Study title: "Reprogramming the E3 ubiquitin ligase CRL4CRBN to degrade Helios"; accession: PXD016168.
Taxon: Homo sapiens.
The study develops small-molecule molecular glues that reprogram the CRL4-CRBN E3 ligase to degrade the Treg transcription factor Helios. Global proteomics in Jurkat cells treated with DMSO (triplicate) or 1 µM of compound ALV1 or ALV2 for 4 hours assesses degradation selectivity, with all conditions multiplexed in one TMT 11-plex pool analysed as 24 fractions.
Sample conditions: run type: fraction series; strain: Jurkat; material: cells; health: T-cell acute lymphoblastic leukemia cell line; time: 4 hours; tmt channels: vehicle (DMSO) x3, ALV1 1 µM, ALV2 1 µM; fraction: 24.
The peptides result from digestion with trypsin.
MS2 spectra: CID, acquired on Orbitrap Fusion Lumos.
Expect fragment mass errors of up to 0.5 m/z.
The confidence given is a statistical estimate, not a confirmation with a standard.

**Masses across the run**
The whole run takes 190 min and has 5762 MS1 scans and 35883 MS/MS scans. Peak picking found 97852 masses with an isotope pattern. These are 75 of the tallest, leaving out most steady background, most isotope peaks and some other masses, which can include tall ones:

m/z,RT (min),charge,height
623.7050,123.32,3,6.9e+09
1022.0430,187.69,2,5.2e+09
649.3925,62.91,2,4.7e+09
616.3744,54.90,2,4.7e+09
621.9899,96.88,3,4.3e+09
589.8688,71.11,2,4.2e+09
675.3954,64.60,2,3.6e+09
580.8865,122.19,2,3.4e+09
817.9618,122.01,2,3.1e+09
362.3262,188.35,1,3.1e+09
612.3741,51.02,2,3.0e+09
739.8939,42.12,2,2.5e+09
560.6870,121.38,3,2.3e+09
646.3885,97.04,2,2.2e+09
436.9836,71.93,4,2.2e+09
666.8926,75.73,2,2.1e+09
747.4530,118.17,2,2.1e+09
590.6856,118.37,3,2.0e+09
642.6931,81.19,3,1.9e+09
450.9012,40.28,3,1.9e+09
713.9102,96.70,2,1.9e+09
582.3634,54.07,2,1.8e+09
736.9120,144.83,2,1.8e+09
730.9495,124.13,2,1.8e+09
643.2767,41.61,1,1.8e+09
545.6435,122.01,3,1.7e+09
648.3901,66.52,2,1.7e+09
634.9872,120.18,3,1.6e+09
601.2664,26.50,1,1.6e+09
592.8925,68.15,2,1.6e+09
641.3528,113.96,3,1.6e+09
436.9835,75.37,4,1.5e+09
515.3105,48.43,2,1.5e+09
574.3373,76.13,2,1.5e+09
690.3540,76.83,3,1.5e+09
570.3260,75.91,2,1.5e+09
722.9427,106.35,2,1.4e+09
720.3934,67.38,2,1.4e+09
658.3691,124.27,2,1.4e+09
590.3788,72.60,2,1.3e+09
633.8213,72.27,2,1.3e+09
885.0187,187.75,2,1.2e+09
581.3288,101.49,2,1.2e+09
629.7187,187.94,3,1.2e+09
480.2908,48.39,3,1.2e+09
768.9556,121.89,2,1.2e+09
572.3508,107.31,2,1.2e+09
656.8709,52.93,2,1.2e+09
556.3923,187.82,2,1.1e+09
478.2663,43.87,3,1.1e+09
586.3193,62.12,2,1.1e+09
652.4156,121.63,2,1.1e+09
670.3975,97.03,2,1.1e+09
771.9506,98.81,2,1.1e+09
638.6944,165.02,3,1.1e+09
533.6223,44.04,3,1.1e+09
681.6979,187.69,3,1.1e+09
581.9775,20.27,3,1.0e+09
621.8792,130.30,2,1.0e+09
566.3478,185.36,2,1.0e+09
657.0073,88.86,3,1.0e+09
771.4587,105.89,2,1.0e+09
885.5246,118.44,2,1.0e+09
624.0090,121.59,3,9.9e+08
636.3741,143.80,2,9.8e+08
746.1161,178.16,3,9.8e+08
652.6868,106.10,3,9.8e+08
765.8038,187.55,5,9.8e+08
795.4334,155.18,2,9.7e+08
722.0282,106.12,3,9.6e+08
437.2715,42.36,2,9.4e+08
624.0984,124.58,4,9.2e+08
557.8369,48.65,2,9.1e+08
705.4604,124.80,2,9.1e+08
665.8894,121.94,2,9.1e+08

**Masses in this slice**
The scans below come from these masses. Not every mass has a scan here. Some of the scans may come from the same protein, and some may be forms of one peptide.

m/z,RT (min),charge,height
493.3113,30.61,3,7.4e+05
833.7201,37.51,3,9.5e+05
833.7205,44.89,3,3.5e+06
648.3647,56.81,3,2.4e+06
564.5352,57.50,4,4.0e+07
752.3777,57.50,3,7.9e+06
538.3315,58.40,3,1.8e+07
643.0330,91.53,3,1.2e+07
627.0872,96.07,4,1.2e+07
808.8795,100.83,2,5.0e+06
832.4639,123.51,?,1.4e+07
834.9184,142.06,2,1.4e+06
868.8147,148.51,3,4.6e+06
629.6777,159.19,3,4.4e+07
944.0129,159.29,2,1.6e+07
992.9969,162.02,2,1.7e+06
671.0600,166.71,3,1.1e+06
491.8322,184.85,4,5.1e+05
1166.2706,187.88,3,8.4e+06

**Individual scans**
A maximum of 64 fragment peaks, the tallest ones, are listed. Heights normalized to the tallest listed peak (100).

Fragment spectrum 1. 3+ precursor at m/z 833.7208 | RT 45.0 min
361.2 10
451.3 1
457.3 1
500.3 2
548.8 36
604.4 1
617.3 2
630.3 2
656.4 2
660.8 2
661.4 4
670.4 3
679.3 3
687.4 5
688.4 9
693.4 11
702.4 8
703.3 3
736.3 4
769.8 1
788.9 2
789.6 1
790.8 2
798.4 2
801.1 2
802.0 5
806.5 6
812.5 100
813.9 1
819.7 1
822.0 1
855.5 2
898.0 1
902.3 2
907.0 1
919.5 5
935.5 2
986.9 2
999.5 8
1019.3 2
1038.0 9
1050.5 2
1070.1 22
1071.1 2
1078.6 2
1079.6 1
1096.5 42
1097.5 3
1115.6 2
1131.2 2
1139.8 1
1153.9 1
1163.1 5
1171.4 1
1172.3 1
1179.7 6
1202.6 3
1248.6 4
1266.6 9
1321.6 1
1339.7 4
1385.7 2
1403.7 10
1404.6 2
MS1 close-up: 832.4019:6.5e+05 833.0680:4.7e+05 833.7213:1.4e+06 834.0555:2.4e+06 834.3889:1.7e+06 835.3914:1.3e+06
Labelled peaks: y3+ = 361.2, y10++ = 500.3, y11++ = 548.8, y12++ = 617.3, y6+ = 630.3, y13++ = 660.8, y7-NH3+ = 670.4, y7+ = 687.4, b11-H2O++ = 693.4, b11++ = 702.4, y9+ = 902.3, b7+ = 919.5, y10+ = 999.5, b19++ = 1070.1, y11+ = 1096.5, y11+ isotope = 1097.5, b21++ = 1163.1, b9+ = 1179.7, b10-H2O+ = 1248.6, b10+ = 1266.6, b11-H2O+ = 1385.7, b11+ = 1403.7, b11+ isotope = 1404.6
Rank 1: (+229.16)-GGLM(+15.99)VSEMESHPPSQGPGDGER - near certain
From: Pre-mRNA-processing factor 40 homolog A (PRPF40A, O75400)

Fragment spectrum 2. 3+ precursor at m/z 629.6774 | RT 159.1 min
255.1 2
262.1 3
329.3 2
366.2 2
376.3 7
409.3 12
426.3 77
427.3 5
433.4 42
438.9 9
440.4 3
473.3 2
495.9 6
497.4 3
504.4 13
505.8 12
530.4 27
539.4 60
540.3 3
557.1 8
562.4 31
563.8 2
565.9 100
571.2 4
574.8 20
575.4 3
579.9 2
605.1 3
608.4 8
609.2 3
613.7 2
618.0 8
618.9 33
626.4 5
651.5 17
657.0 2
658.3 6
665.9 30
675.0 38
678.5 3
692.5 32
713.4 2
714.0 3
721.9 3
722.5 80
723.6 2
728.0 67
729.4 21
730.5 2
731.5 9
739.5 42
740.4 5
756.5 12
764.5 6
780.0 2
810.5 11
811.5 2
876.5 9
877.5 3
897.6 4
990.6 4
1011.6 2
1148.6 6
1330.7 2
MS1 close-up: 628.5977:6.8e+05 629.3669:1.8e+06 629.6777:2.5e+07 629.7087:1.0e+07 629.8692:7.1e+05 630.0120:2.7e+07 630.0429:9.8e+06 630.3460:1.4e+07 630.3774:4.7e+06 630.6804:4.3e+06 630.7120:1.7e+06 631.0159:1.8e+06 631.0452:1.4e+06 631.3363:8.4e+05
Labelled peaks: y2-NH3+ = 255.1, y3+ = 329.3, y4-NH3+ = 409.3, y4+ = 426.3, y4+ isotope = 427.3, b6++ = 438.9, y9-H2O++ = 440.4, y10-H2O++ = 497.4, b8-H2O++ = 530.4, y5+ = 539.4, y5+ isotope = 540.3, b9-H2O++ = 565.9, b9++ = 574.8, y11++ = 579.9, y6-H2O+ = 608.4, y6-H2O+ isotope = 609.2, y6+ = 626.4, b4+ = 658.3, b11-H2O++ = 665.9, b11++ = 675.0, b12-H2O++ = 722.5, b5+ = 729.4, b5+ isotope = 730.5, b12++ = 731.5, y7+ = 739.5, y7+ isotope = 740.4, b13++ = 780.0, y8+ = 810.5, y8+ isotope = 811.5, b6+ = 876.5, b6+ isotope = 877.5, y9+ = 897.6, b7+ = 990.6, y10+ = 1011.6, b9+ = 1148.6, b11-H2O+ = 1330.7
Rank 1: (+229.16)-EDALAFNSAISLPGPR - near certain
From: Cyclin-A2 (CCNA2, P20248)

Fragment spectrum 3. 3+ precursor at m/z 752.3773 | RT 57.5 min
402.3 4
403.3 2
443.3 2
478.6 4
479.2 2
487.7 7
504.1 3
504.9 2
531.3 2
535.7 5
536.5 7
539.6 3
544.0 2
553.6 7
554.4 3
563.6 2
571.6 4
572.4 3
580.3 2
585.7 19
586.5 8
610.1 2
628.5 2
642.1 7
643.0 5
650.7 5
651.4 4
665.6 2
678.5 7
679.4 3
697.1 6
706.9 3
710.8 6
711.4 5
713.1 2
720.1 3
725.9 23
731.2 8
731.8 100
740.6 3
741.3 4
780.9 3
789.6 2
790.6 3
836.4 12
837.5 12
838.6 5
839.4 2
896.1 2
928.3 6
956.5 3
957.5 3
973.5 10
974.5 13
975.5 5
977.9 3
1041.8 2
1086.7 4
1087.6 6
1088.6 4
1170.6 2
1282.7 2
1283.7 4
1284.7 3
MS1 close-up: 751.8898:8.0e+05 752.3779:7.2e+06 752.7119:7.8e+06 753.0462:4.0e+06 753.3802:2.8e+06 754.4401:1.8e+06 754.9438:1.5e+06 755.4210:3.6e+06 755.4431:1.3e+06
Labelled peaks: y4+ = 402.3, y4+ isotope = 403.3, b2+ = 443.3, b3+ = 580.3, b8++ = 585.7, y6+ = 678.5, y6+ isotope = 679.4, b12++ = 789.6, y8+ = 836.4, y9+ = 973.5, y10+ = 1086.7, b9+ = 1282.7
Rank 1: (+229.16)-NVHM(+15.99)NDNVLHSAFEVGAR - near certain
From: GDP-L-fucose synthase (GFUS, Q13630)

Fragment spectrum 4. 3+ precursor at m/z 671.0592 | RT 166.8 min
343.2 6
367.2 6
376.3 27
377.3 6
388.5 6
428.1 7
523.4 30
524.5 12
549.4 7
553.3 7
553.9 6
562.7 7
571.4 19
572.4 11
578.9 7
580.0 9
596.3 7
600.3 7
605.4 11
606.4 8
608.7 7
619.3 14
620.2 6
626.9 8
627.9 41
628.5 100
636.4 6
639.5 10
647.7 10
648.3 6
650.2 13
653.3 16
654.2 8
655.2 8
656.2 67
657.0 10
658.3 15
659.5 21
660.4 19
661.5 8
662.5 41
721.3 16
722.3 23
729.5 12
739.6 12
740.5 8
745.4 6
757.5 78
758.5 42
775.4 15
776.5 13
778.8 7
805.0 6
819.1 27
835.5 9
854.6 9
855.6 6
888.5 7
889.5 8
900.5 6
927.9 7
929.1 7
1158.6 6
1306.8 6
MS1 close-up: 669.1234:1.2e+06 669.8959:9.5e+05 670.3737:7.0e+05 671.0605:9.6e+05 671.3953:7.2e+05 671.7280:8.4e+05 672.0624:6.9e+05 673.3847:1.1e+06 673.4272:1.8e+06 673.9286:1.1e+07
Labelled peaks: b1+ = 343.2, y1+ = 376.3, y1+ isotope = 377.3, y2+ = 523.4, y2+ isotope = 524.5, b3+ = 571.4, y9++ = 627.9, b4+ = 658.3, y3+ = 660.4, y3+ isotope = 661.5, y11++ = 721.3, a5+ = 729.5, b5-H2O+ = 739.6, b5+ = 757.5, b5+ isotope = 758.5, y4+ = 775.4, b6+ = 854.6, y5+ = 888.5
Rank 1: (+229.16)-LLDSVPPTAIS(+27.99)HFK(+229.16) - very likely
From: Nucleolar RNA helicase 2 (DDX21, Q9NR30)

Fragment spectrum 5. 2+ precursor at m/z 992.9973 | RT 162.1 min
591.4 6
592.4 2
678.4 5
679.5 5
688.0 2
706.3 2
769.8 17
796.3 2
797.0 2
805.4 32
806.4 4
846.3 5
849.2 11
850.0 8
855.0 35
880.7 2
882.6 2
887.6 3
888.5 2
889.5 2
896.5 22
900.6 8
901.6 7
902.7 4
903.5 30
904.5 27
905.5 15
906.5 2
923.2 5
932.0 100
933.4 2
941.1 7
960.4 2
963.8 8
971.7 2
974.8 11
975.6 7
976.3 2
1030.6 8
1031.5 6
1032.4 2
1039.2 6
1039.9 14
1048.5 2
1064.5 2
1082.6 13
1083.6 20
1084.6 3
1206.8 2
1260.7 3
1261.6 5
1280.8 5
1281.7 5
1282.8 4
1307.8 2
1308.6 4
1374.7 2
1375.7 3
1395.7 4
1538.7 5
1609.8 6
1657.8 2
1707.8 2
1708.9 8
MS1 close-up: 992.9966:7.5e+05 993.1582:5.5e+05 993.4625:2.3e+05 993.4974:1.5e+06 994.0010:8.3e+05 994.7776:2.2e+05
Labelled peaks: b3+ = 591.4, b3+ isotope = 592.4, b4+ = 678.4, b6+ = 903.5, y10+ = 1082.6, b9+ = 1260.7, y12+ = 1307.8, b10+ = 1374.7, b13+ = 1707.8
Rank 1: (+229.16)-VDFSPQPPYNYAVTAS - very likely
From: U3 small nucleolar RNA-associated protein 15 homolog (UTP15, Q8TED0)

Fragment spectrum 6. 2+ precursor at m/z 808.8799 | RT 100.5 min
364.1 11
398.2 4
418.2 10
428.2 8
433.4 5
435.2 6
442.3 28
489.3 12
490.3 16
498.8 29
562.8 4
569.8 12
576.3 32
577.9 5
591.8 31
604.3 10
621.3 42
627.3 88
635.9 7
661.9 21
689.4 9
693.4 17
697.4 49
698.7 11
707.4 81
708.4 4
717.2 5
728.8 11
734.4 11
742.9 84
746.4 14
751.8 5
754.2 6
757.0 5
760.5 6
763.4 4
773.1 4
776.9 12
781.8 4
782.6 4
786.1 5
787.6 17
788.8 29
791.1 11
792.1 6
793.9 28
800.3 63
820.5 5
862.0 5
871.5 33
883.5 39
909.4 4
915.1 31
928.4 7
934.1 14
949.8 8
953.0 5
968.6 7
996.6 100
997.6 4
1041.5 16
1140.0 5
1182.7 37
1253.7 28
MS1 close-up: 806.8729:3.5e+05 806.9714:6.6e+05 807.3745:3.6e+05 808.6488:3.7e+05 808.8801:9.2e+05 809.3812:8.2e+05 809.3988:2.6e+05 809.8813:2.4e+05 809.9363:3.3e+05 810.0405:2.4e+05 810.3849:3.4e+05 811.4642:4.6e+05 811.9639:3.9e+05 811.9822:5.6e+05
Labelled peaks: y3+ = 364.1, y4-NH3+ = 418.2, a2+ = 433.4, y4+ = 435.2, b6++ = 442.3, b7++ = 498.8, y10-H2O++ = 569.8, b3+ = 576.3, b8++ = 591.8, y5-NH3+ = 604.3, y5+ = 621.3, b9++ = 627.3, b4+ = 689.4, b10++ = 707.4, y6+ = 734.4, b11++ = 742.9, b5+ = 746.4, precursor-H2O++ = 800.3, y7+ = 871.5, b6+ = 883.5, y8+ = 928.4, a7+ = 968.6, b7+ = 996.6, b7+ isotope = 997.6, y9+ = 1041.5, b8+ = 1182.7, b9+ = 1253.7
Rank 1: (+229.16)-AC(+57.02)DLGHIWAC(+57.02)AN - near certain
From: Cytochrome c oxidase assembly factor 7 (COA7, Q96BR5)

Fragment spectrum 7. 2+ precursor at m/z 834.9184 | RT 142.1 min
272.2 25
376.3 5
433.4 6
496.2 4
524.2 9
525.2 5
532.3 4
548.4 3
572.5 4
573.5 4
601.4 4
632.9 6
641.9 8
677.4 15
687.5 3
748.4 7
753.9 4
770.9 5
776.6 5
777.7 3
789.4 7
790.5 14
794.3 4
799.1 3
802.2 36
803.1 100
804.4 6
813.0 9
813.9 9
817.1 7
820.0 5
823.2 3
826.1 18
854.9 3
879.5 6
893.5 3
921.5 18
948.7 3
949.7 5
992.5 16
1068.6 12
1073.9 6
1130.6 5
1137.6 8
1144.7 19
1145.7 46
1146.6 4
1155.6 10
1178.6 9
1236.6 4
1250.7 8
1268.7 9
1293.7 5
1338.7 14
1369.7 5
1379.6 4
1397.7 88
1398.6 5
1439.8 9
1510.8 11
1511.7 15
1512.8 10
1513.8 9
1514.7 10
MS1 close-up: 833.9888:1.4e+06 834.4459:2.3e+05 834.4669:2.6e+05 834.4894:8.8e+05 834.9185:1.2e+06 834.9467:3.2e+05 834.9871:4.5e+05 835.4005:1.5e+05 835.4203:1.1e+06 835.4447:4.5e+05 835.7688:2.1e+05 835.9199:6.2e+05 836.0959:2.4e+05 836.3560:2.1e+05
Labelled peaks: y2+ = 272.2, b3+ = 548.4, y5+ = 601.4, b4+ = 677.4, y6+ = 748.4, b5+ = 790.5, precursor-H2O++ = 826.1, y7+ = 879.5, a6+ = 893.5, b6+ = 921.5, y8+ = 992.5, b7+ = 1068.6, b8-H2O+ = 1137.6, b8+ = 1155.6, y10+ = 1178.6, b9-H2O+ = 1250.7, b9+ = 1268.7, y11+ = 1338.7, a10+ = 1369.7, b10-H2O+ = 1379.6, b10+ = 1397.7, b10+ isotope = 1398.6
Rank 1: (+229.16)-TC(+57.02)GELMFSLEPR - near certain
From: Dipeptidyl peptidase 3 (DPP3, Q9NY33)

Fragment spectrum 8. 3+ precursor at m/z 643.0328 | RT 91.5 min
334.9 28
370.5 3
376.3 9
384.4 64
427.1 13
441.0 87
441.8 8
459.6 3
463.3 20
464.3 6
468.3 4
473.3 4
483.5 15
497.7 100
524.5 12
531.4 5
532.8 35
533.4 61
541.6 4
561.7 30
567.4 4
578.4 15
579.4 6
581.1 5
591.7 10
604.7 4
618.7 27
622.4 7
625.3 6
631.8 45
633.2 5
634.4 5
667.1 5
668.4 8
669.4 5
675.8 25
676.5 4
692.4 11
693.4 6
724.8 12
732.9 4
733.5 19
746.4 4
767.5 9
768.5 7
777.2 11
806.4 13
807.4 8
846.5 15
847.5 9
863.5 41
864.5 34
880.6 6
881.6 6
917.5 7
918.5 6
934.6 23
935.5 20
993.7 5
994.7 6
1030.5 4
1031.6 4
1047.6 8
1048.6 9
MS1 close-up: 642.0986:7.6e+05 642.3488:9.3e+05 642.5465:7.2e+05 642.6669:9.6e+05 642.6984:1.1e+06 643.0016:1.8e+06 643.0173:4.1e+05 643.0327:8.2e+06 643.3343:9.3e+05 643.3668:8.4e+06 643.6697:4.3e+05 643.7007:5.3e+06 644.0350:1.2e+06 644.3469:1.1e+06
Labelled peaks: b4++ = 334.9, y1+ = 376.3, b5++ = 384.4, b6++ = 441.0, y2+ = 463.3, y2+ isotope = 464.3, b7++ = 497.7, y8++ = 524.5, b3+ = 531.4, b8++ = 532.8, b9++ = 561.7, y3+ = 578.4, y3+ isotope = 579.4, b10++ = 618.7, b4+ = 668.4, b11++ = 675.8, y4+ = 692.4, y4+ isotope = 693.4, b12++ = 732.9, b5+ or b13-H2O++ = 767.5, y5+ = 806.4, y5+ isotope = 807.4, y6-NH3+ = 846.5, y6-NH3+ isotope = 847.5, y6+ = 863.5, b6+ = 880.6, y7-NH3+ = 917.5, y7+ = 934.6, b7+ = 993.7, y8+ = 1047.6
Rank 1: (+229.16)-LGMHVIIAGNNDSK(+229.16) - near certain
From: Polyprenol dehydrogenase (DHRSX, Q8N5I4)

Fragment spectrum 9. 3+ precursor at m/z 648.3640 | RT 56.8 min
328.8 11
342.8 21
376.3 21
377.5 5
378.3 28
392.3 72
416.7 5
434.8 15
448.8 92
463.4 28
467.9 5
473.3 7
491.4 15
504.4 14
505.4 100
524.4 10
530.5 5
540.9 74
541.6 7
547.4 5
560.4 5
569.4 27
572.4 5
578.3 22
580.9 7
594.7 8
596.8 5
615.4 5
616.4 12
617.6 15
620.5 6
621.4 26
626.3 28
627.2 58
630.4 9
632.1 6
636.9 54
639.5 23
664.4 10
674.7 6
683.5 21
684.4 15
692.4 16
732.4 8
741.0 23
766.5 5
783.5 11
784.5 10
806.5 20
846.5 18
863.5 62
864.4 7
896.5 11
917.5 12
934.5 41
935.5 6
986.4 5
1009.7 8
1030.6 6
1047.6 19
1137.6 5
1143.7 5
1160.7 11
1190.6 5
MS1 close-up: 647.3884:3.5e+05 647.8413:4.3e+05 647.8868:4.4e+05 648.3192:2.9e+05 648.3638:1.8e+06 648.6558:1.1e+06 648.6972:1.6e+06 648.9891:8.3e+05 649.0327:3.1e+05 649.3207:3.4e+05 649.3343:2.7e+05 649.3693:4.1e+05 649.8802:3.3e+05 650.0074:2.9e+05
Against scan 8, the neutral mass is about 15.99 Da heavier. The peaks in common include that scan's y2+, y3+, y4+, y5+, y6+, y7+, y8+ and y8++. Moved by the same mass, divided by the ion's charge: that scan's b3+ to 547.4, b4++ to 342.8, b5++ to 392.3, b6+ to 896.5, b6++ to 448.8.
Labelled peaks: b4++ = 342.8, y1+ = 376.3, y1+ isotope = 377.5, b5++ = 392.3, b6++ = 448.8, y2+ = 463.4, y7++ = 467.9, b7++ = 505.4, y8++ = 524.4, b8++ = 540.9, b3+ = 547.4, b9++ = 569.4, y3+ = 578.3, y9++ = 580.9, y10-H2O++ = 621.4, b10++ = 626.3, y10++ = 630.4, b11++ = 683.5, y4+ = 692.4, b12++ = 741.0, b5+ = 783.5, y5+ = 806.5, y6-NH3+ = 846.5, y6+ = 863.5, y6+ isotope = 864.4, b6+ = 896.5, y7-NH3+ = 917.5, y7+ = 934.5, y7+ isotope = 935.5, b7+ = 1009.7, y8-NH3+ = 1030.6, y8+ = 1047.6, b9+ = 1137.6, y9+ = 1160.7
Rank 1: (+229.16)-LGM(+15.99)HVIIAGNNDSK(+229.16) - near certain
From: Polyprenol dehydrogenase (DHRSX, Q8N5I4)

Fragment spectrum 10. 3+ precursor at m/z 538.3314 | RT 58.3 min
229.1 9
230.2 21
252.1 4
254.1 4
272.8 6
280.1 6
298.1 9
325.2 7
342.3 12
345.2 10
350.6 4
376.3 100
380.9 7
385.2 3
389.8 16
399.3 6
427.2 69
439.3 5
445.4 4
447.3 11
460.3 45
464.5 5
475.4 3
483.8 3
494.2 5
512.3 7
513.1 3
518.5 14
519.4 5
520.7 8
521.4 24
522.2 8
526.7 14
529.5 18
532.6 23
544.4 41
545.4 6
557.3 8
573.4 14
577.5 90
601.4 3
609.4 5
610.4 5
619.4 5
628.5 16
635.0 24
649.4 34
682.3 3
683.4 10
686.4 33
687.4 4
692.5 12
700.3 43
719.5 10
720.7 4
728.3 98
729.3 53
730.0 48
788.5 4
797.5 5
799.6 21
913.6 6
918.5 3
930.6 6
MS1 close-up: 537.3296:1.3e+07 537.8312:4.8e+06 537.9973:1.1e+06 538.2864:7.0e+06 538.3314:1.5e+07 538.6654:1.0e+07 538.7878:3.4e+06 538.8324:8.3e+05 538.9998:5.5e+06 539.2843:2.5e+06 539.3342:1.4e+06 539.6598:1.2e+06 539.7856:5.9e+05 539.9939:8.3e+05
Labelled peaks: b1+ = 345.2, y1+ = 376.3, y2+ = 447.3, b2+ = 460.3, y6++ = 464.5, y7++ = 520.7, precursor-H2O+++ = 532.6, y3+ = 544.4, b3+ = 573.4, y8++ = 577.5, b9++ = 619.4, y9++ = 635.0, y4-NH3+ = 683.4, b4+ = 686.4, b4+ isotope = 687.4, y4+ = 700.3, y5-NH3+ = 797.5, b5+ = 799.6, b6+ = 913.6
Rank 1: (+229.16)-DDILINRPAK(+229.16) - near certain
From: U3 small nucleolar RNA-associated protein 15 homolog (UTP15, Q8TED0)

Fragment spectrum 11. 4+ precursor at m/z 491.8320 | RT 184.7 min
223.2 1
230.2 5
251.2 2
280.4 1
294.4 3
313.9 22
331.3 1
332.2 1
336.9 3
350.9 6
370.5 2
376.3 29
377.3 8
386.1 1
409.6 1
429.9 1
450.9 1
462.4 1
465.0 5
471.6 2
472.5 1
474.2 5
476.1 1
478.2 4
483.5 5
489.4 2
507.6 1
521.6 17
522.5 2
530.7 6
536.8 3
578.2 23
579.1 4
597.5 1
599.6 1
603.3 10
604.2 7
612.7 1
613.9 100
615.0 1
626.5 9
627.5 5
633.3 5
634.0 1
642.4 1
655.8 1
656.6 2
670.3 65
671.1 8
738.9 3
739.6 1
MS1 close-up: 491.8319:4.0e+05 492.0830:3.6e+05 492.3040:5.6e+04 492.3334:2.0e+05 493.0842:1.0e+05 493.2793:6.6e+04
Labelled peaks: b1++ = 294.4, y3++ = 313.9, b2++ = 350.9, y4++ = 370.5, y1+ = 376.3, y1+ isotope = 377.3, b4++ = 465.0, y2+ = 489.4, b5++ = 521.6, b6++ = 578.2, b7++ = 613.9, y3+ = 626.5, b8++ = 670.3
Rank 1: (+229.16)-K(+229.16)LPMILALHLK(+229.16) - near certain
From: Ubiquitin carboxyl-terminal hydrolase 12 (USP12, O75317) (or a close relative)

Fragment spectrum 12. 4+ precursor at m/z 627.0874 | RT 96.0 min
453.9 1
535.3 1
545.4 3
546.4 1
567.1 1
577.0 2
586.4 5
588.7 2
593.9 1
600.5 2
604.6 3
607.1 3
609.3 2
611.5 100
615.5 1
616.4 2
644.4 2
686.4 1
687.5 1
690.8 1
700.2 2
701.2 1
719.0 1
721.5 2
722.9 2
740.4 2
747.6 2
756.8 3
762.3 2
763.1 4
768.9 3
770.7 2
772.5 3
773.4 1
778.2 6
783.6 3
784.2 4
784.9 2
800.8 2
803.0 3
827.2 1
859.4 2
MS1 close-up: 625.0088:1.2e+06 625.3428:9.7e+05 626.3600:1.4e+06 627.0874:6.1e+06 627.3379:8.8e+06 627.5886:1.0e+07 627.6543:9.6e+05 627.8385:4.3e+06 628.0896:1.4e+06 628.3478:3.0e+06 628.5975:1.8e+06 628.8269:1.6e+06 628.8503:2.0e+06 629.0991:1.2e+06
Labelled peaks: b3+ = 545.4, b3+ isotope = 546.4, b4+ = 644.4, b5+ = 772.5, b5+ isotope = 773.4
Rank 1: (+229.16)-DSIVQLC(+57.02)TARPERPM(+15.99)AFLR - very likely
From: cAMP-dependent protein kinase type I-alpha regulatory subunit (PRKAR1A, P10644)

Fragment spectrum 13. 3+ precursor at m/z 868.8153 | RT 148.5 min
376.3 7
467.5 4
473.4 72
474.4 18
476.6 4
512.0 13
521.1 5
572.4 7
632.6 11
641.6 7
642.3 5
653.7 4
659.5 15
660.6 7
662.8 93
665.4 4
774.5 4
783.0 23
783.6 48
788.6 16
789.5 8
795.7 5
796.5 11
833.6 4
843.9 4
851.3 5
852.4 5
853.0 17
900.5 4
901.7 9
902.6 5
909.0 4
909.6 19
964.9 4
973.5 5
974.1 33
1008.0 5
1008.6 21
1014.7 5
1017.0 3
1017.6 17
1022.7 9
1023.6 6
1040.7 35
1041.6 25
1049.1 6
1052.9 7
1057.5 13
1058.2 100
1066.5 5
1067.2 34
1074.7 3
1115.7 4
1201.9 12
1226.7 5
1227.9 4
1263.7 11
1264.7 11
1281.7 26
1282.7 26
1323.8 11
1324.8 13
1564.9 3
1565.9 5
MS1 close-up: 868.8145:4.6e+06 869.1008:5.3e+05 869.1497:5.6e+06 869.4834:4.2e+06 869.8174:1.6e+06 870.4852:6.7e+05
Labelled peaks: y1+ = 376.3, y2+ = 473.4, y2+ isotope = 474.4, y3+ = 572.4, b11-H2O++ = 632.6, y4+ = 659.5, y4+ isotope = 660.6, y10++ = 662.8, y13++ = 783.0, y5+ = 788.6, y5+ isotope = 789.5, b15++ = 852.4, y6+ = 901.7, y6+ isotope = 902.6, b16++ = 909.0, b18-H2O++ = 1008.0, y7+ = 1014.7, b18++ = 1017.0, b8-H2O+ = 1022.7, b8-H2O+ isotope = 1023.6, b8+ = 1040.7, b8+ isotope = 1041.6, b19-H2O++ = 1057.5, b19++ = 1066.5, y9+ = 1226.7, y9+ isotope = 1227.9, b11-H2O+ = 1263.7, b11+ = 1281.7, y10+ = 1323.8, y13+ = 1564.9
Rank 1: (+229.16)-IDHLSSSAPGSPPDLLESVPK(+229.16) - near certain
From: Roquin-1 (RC3H1, Q5TC82)

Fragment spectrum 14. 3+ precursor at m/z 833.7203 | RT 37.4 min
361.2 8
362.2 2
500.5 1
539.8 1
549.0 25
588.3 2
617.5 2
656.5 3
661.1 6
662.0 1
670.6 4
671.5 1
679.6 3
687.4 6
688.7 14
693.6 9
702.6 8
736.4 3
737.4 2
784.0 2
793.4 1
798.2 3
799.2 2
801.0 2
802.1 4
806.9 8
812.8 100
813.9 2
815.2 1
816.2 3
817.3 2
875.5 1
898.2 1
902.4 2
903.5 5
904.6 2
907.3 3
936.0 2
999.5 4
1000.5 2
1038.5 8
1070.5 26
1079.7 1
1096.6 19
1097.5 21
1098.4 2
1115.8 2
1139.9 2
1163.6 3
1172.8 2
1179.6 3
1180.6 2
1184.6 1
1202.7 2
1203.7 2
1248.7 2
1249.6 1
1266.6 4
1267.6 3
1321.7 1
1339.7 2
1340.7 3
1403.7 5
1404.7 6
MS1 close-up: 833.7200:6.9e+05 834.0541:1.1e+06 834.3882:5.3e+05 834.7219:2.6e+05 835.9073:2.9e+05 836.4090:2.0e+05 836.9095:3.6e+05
The same precursor as scan 1, but 8 min earlier. A modification may sit on another residue here, which would move the fragments between the two sites. Shared peaks include that scan's b11++, b19++, y3+, y9+, y10+, y11+, y11++ and y13++.
Labelled peaks: y3+ = 361.2, y3+ isotope = 362.2, y11++ = 549.0, y13++ = 661.1, b11-H2O++ = 693.6, b11++ = 702.6, y9+ = 902.4, b7+ = 903.5, b7+ isotope = 904.6, y10+ = 999.5, y10+ isotope = 1000.5, b19++ = 1070.5, y11+ = 1096.6, b9+ = 1179.6, b9+ isotope = 1180.6, b10+ = 1266.6, b10+ isotope = 1267.6, b11+ = 1403.7
Rank 1: (+229.16)-GGLMVSEM(+15.99)ESHPPSQGPGDGER - near certain
From: Pre-mRNA-processing factor 40 homolog A (PRPF40A, O75400)

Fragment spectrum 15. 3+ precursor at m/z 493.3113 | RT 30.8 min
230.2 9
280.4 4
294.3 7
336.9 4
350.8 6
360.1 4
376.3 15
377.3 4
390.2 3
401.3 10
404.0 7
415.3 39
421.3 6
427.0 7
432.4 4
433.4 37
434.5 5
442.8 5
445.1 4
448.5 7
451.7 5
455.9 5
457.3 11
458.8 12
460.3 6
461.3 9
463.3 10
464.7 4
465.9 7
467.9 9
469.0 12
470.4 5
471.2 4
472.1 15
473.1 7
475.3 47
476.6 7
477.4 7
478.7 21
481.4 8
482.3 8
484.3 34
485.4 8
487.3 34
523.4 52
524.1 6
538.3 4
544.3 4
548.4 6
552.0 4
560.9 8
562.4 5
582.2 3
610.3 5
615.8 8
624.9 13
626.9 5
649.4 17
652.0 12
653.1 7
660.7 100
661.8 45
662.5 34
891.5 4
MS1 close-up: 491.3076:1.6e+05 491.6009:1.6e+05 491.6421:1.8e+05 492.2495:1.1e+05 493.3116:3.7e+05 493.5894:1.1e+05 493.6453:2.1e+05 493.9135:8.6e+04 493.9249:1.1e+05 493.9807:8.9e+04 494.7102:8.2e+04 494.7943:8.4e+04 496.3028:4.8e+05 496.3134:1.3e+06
Labelled peaks: y1+ = 376.3, y1+ isotope = 377.3, y2-H2O+ or b3++ = 415.3, y2+ = 433.4, y2+ isotope = 434.5, b4++ = 465.9, precursor-H2O+++ = 487.3, b5++ = 523.4, y3+ = 548.4, b6++ = 552.0, y4+ = 649.4, y6+ = 891.5
Rank 1: (+229.16)-K(+229.16)LETDGK(+229.16) - near certain
From: Protein SPT2 homolog (SPTY2D1, Q68D10)

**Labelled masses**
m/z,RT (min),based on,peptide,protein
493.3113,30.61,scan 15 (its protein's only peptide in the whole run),(+229.16)-K(+229.16)LETDGK(+229.16),SPTY2D1 (rests on one peptide)
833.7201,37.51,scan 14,(+229.16)-GGLMVSEM(+15.99)ESHPPSQGPGDGER,PRPF40A
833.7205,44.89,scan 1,(+229.16)-GGLM(+15.99)VSEMESHPPSQGPGDGER,PRPF40A
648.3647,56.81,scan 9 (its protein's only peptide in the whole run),(+229.16)-LGM(+15.99)HVIIAGNNDSK(+229.16),DHRSX (rests on one peptide)
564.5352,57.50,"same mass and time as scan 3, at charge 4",(+229.16)-NVHM(+15.99)NDNVLHSAFEVGAR,GFUS
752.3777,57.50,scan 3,(+229.16)-NVHM(+15.99)NDNVLHSAFEVGAR,GFUS
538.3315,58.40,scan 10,(+229.16)-DDILINRPAK(+229.16),UTP15
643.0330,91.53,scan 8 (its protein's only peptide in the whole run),(+229.16)-LGMHVIIAGNNDSK(+229.16),DHRSX (rests on one peptide)
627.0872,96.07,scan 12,(+229.16)-DSIVQLC(+57.02)TARPERPM(+15.99)AFLR,PRKAR1A
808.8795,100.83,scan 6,(+229.16)-AC(+57.02)DLGHIWAC(+57.02)AN,COA7
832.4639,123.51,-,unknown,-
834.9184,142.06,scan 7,(+229.16)-TC(+57.02)GELMFSLEPR,DPP3
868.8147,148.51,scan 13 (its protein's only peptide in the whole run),(+229.16)-IDHLSSSAPGSPPDLLESVPK(+229.16),RC3H1 (rests on one peptide)
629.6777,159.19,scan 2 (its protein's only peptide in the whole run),(+229.16)-EDALAFNSAISLPGPR,CCNA2 (rests on one peptide)
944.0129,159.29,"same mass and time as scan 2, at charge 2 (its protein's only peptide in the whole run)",(+229.16)-EDALAFNSAISLPGPR,CCNA2 (rests on one peptide)
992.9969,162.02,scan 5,(+229.16)-VDFSPQPPYNYAVTAS,UTP15
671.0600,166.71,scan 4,(+229.16)-LLDSVPPTAIS(+27.99)HFK(+229.16),DDX21
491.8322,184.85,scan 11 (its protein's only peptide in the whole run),(+229.16)-K(+229.16)LPMILALHLK(+229.16),USP12 (or a close relative) (rests on one peptide)
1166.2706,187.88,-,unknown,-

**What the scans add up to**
- Scans 5 and 10: 2 peptides of U3 small nucleolar RNA-associated protein 15 homolog (UTP15, Q8TED0). These scans cover residues 44-59 and 349-358 of its 518 residues.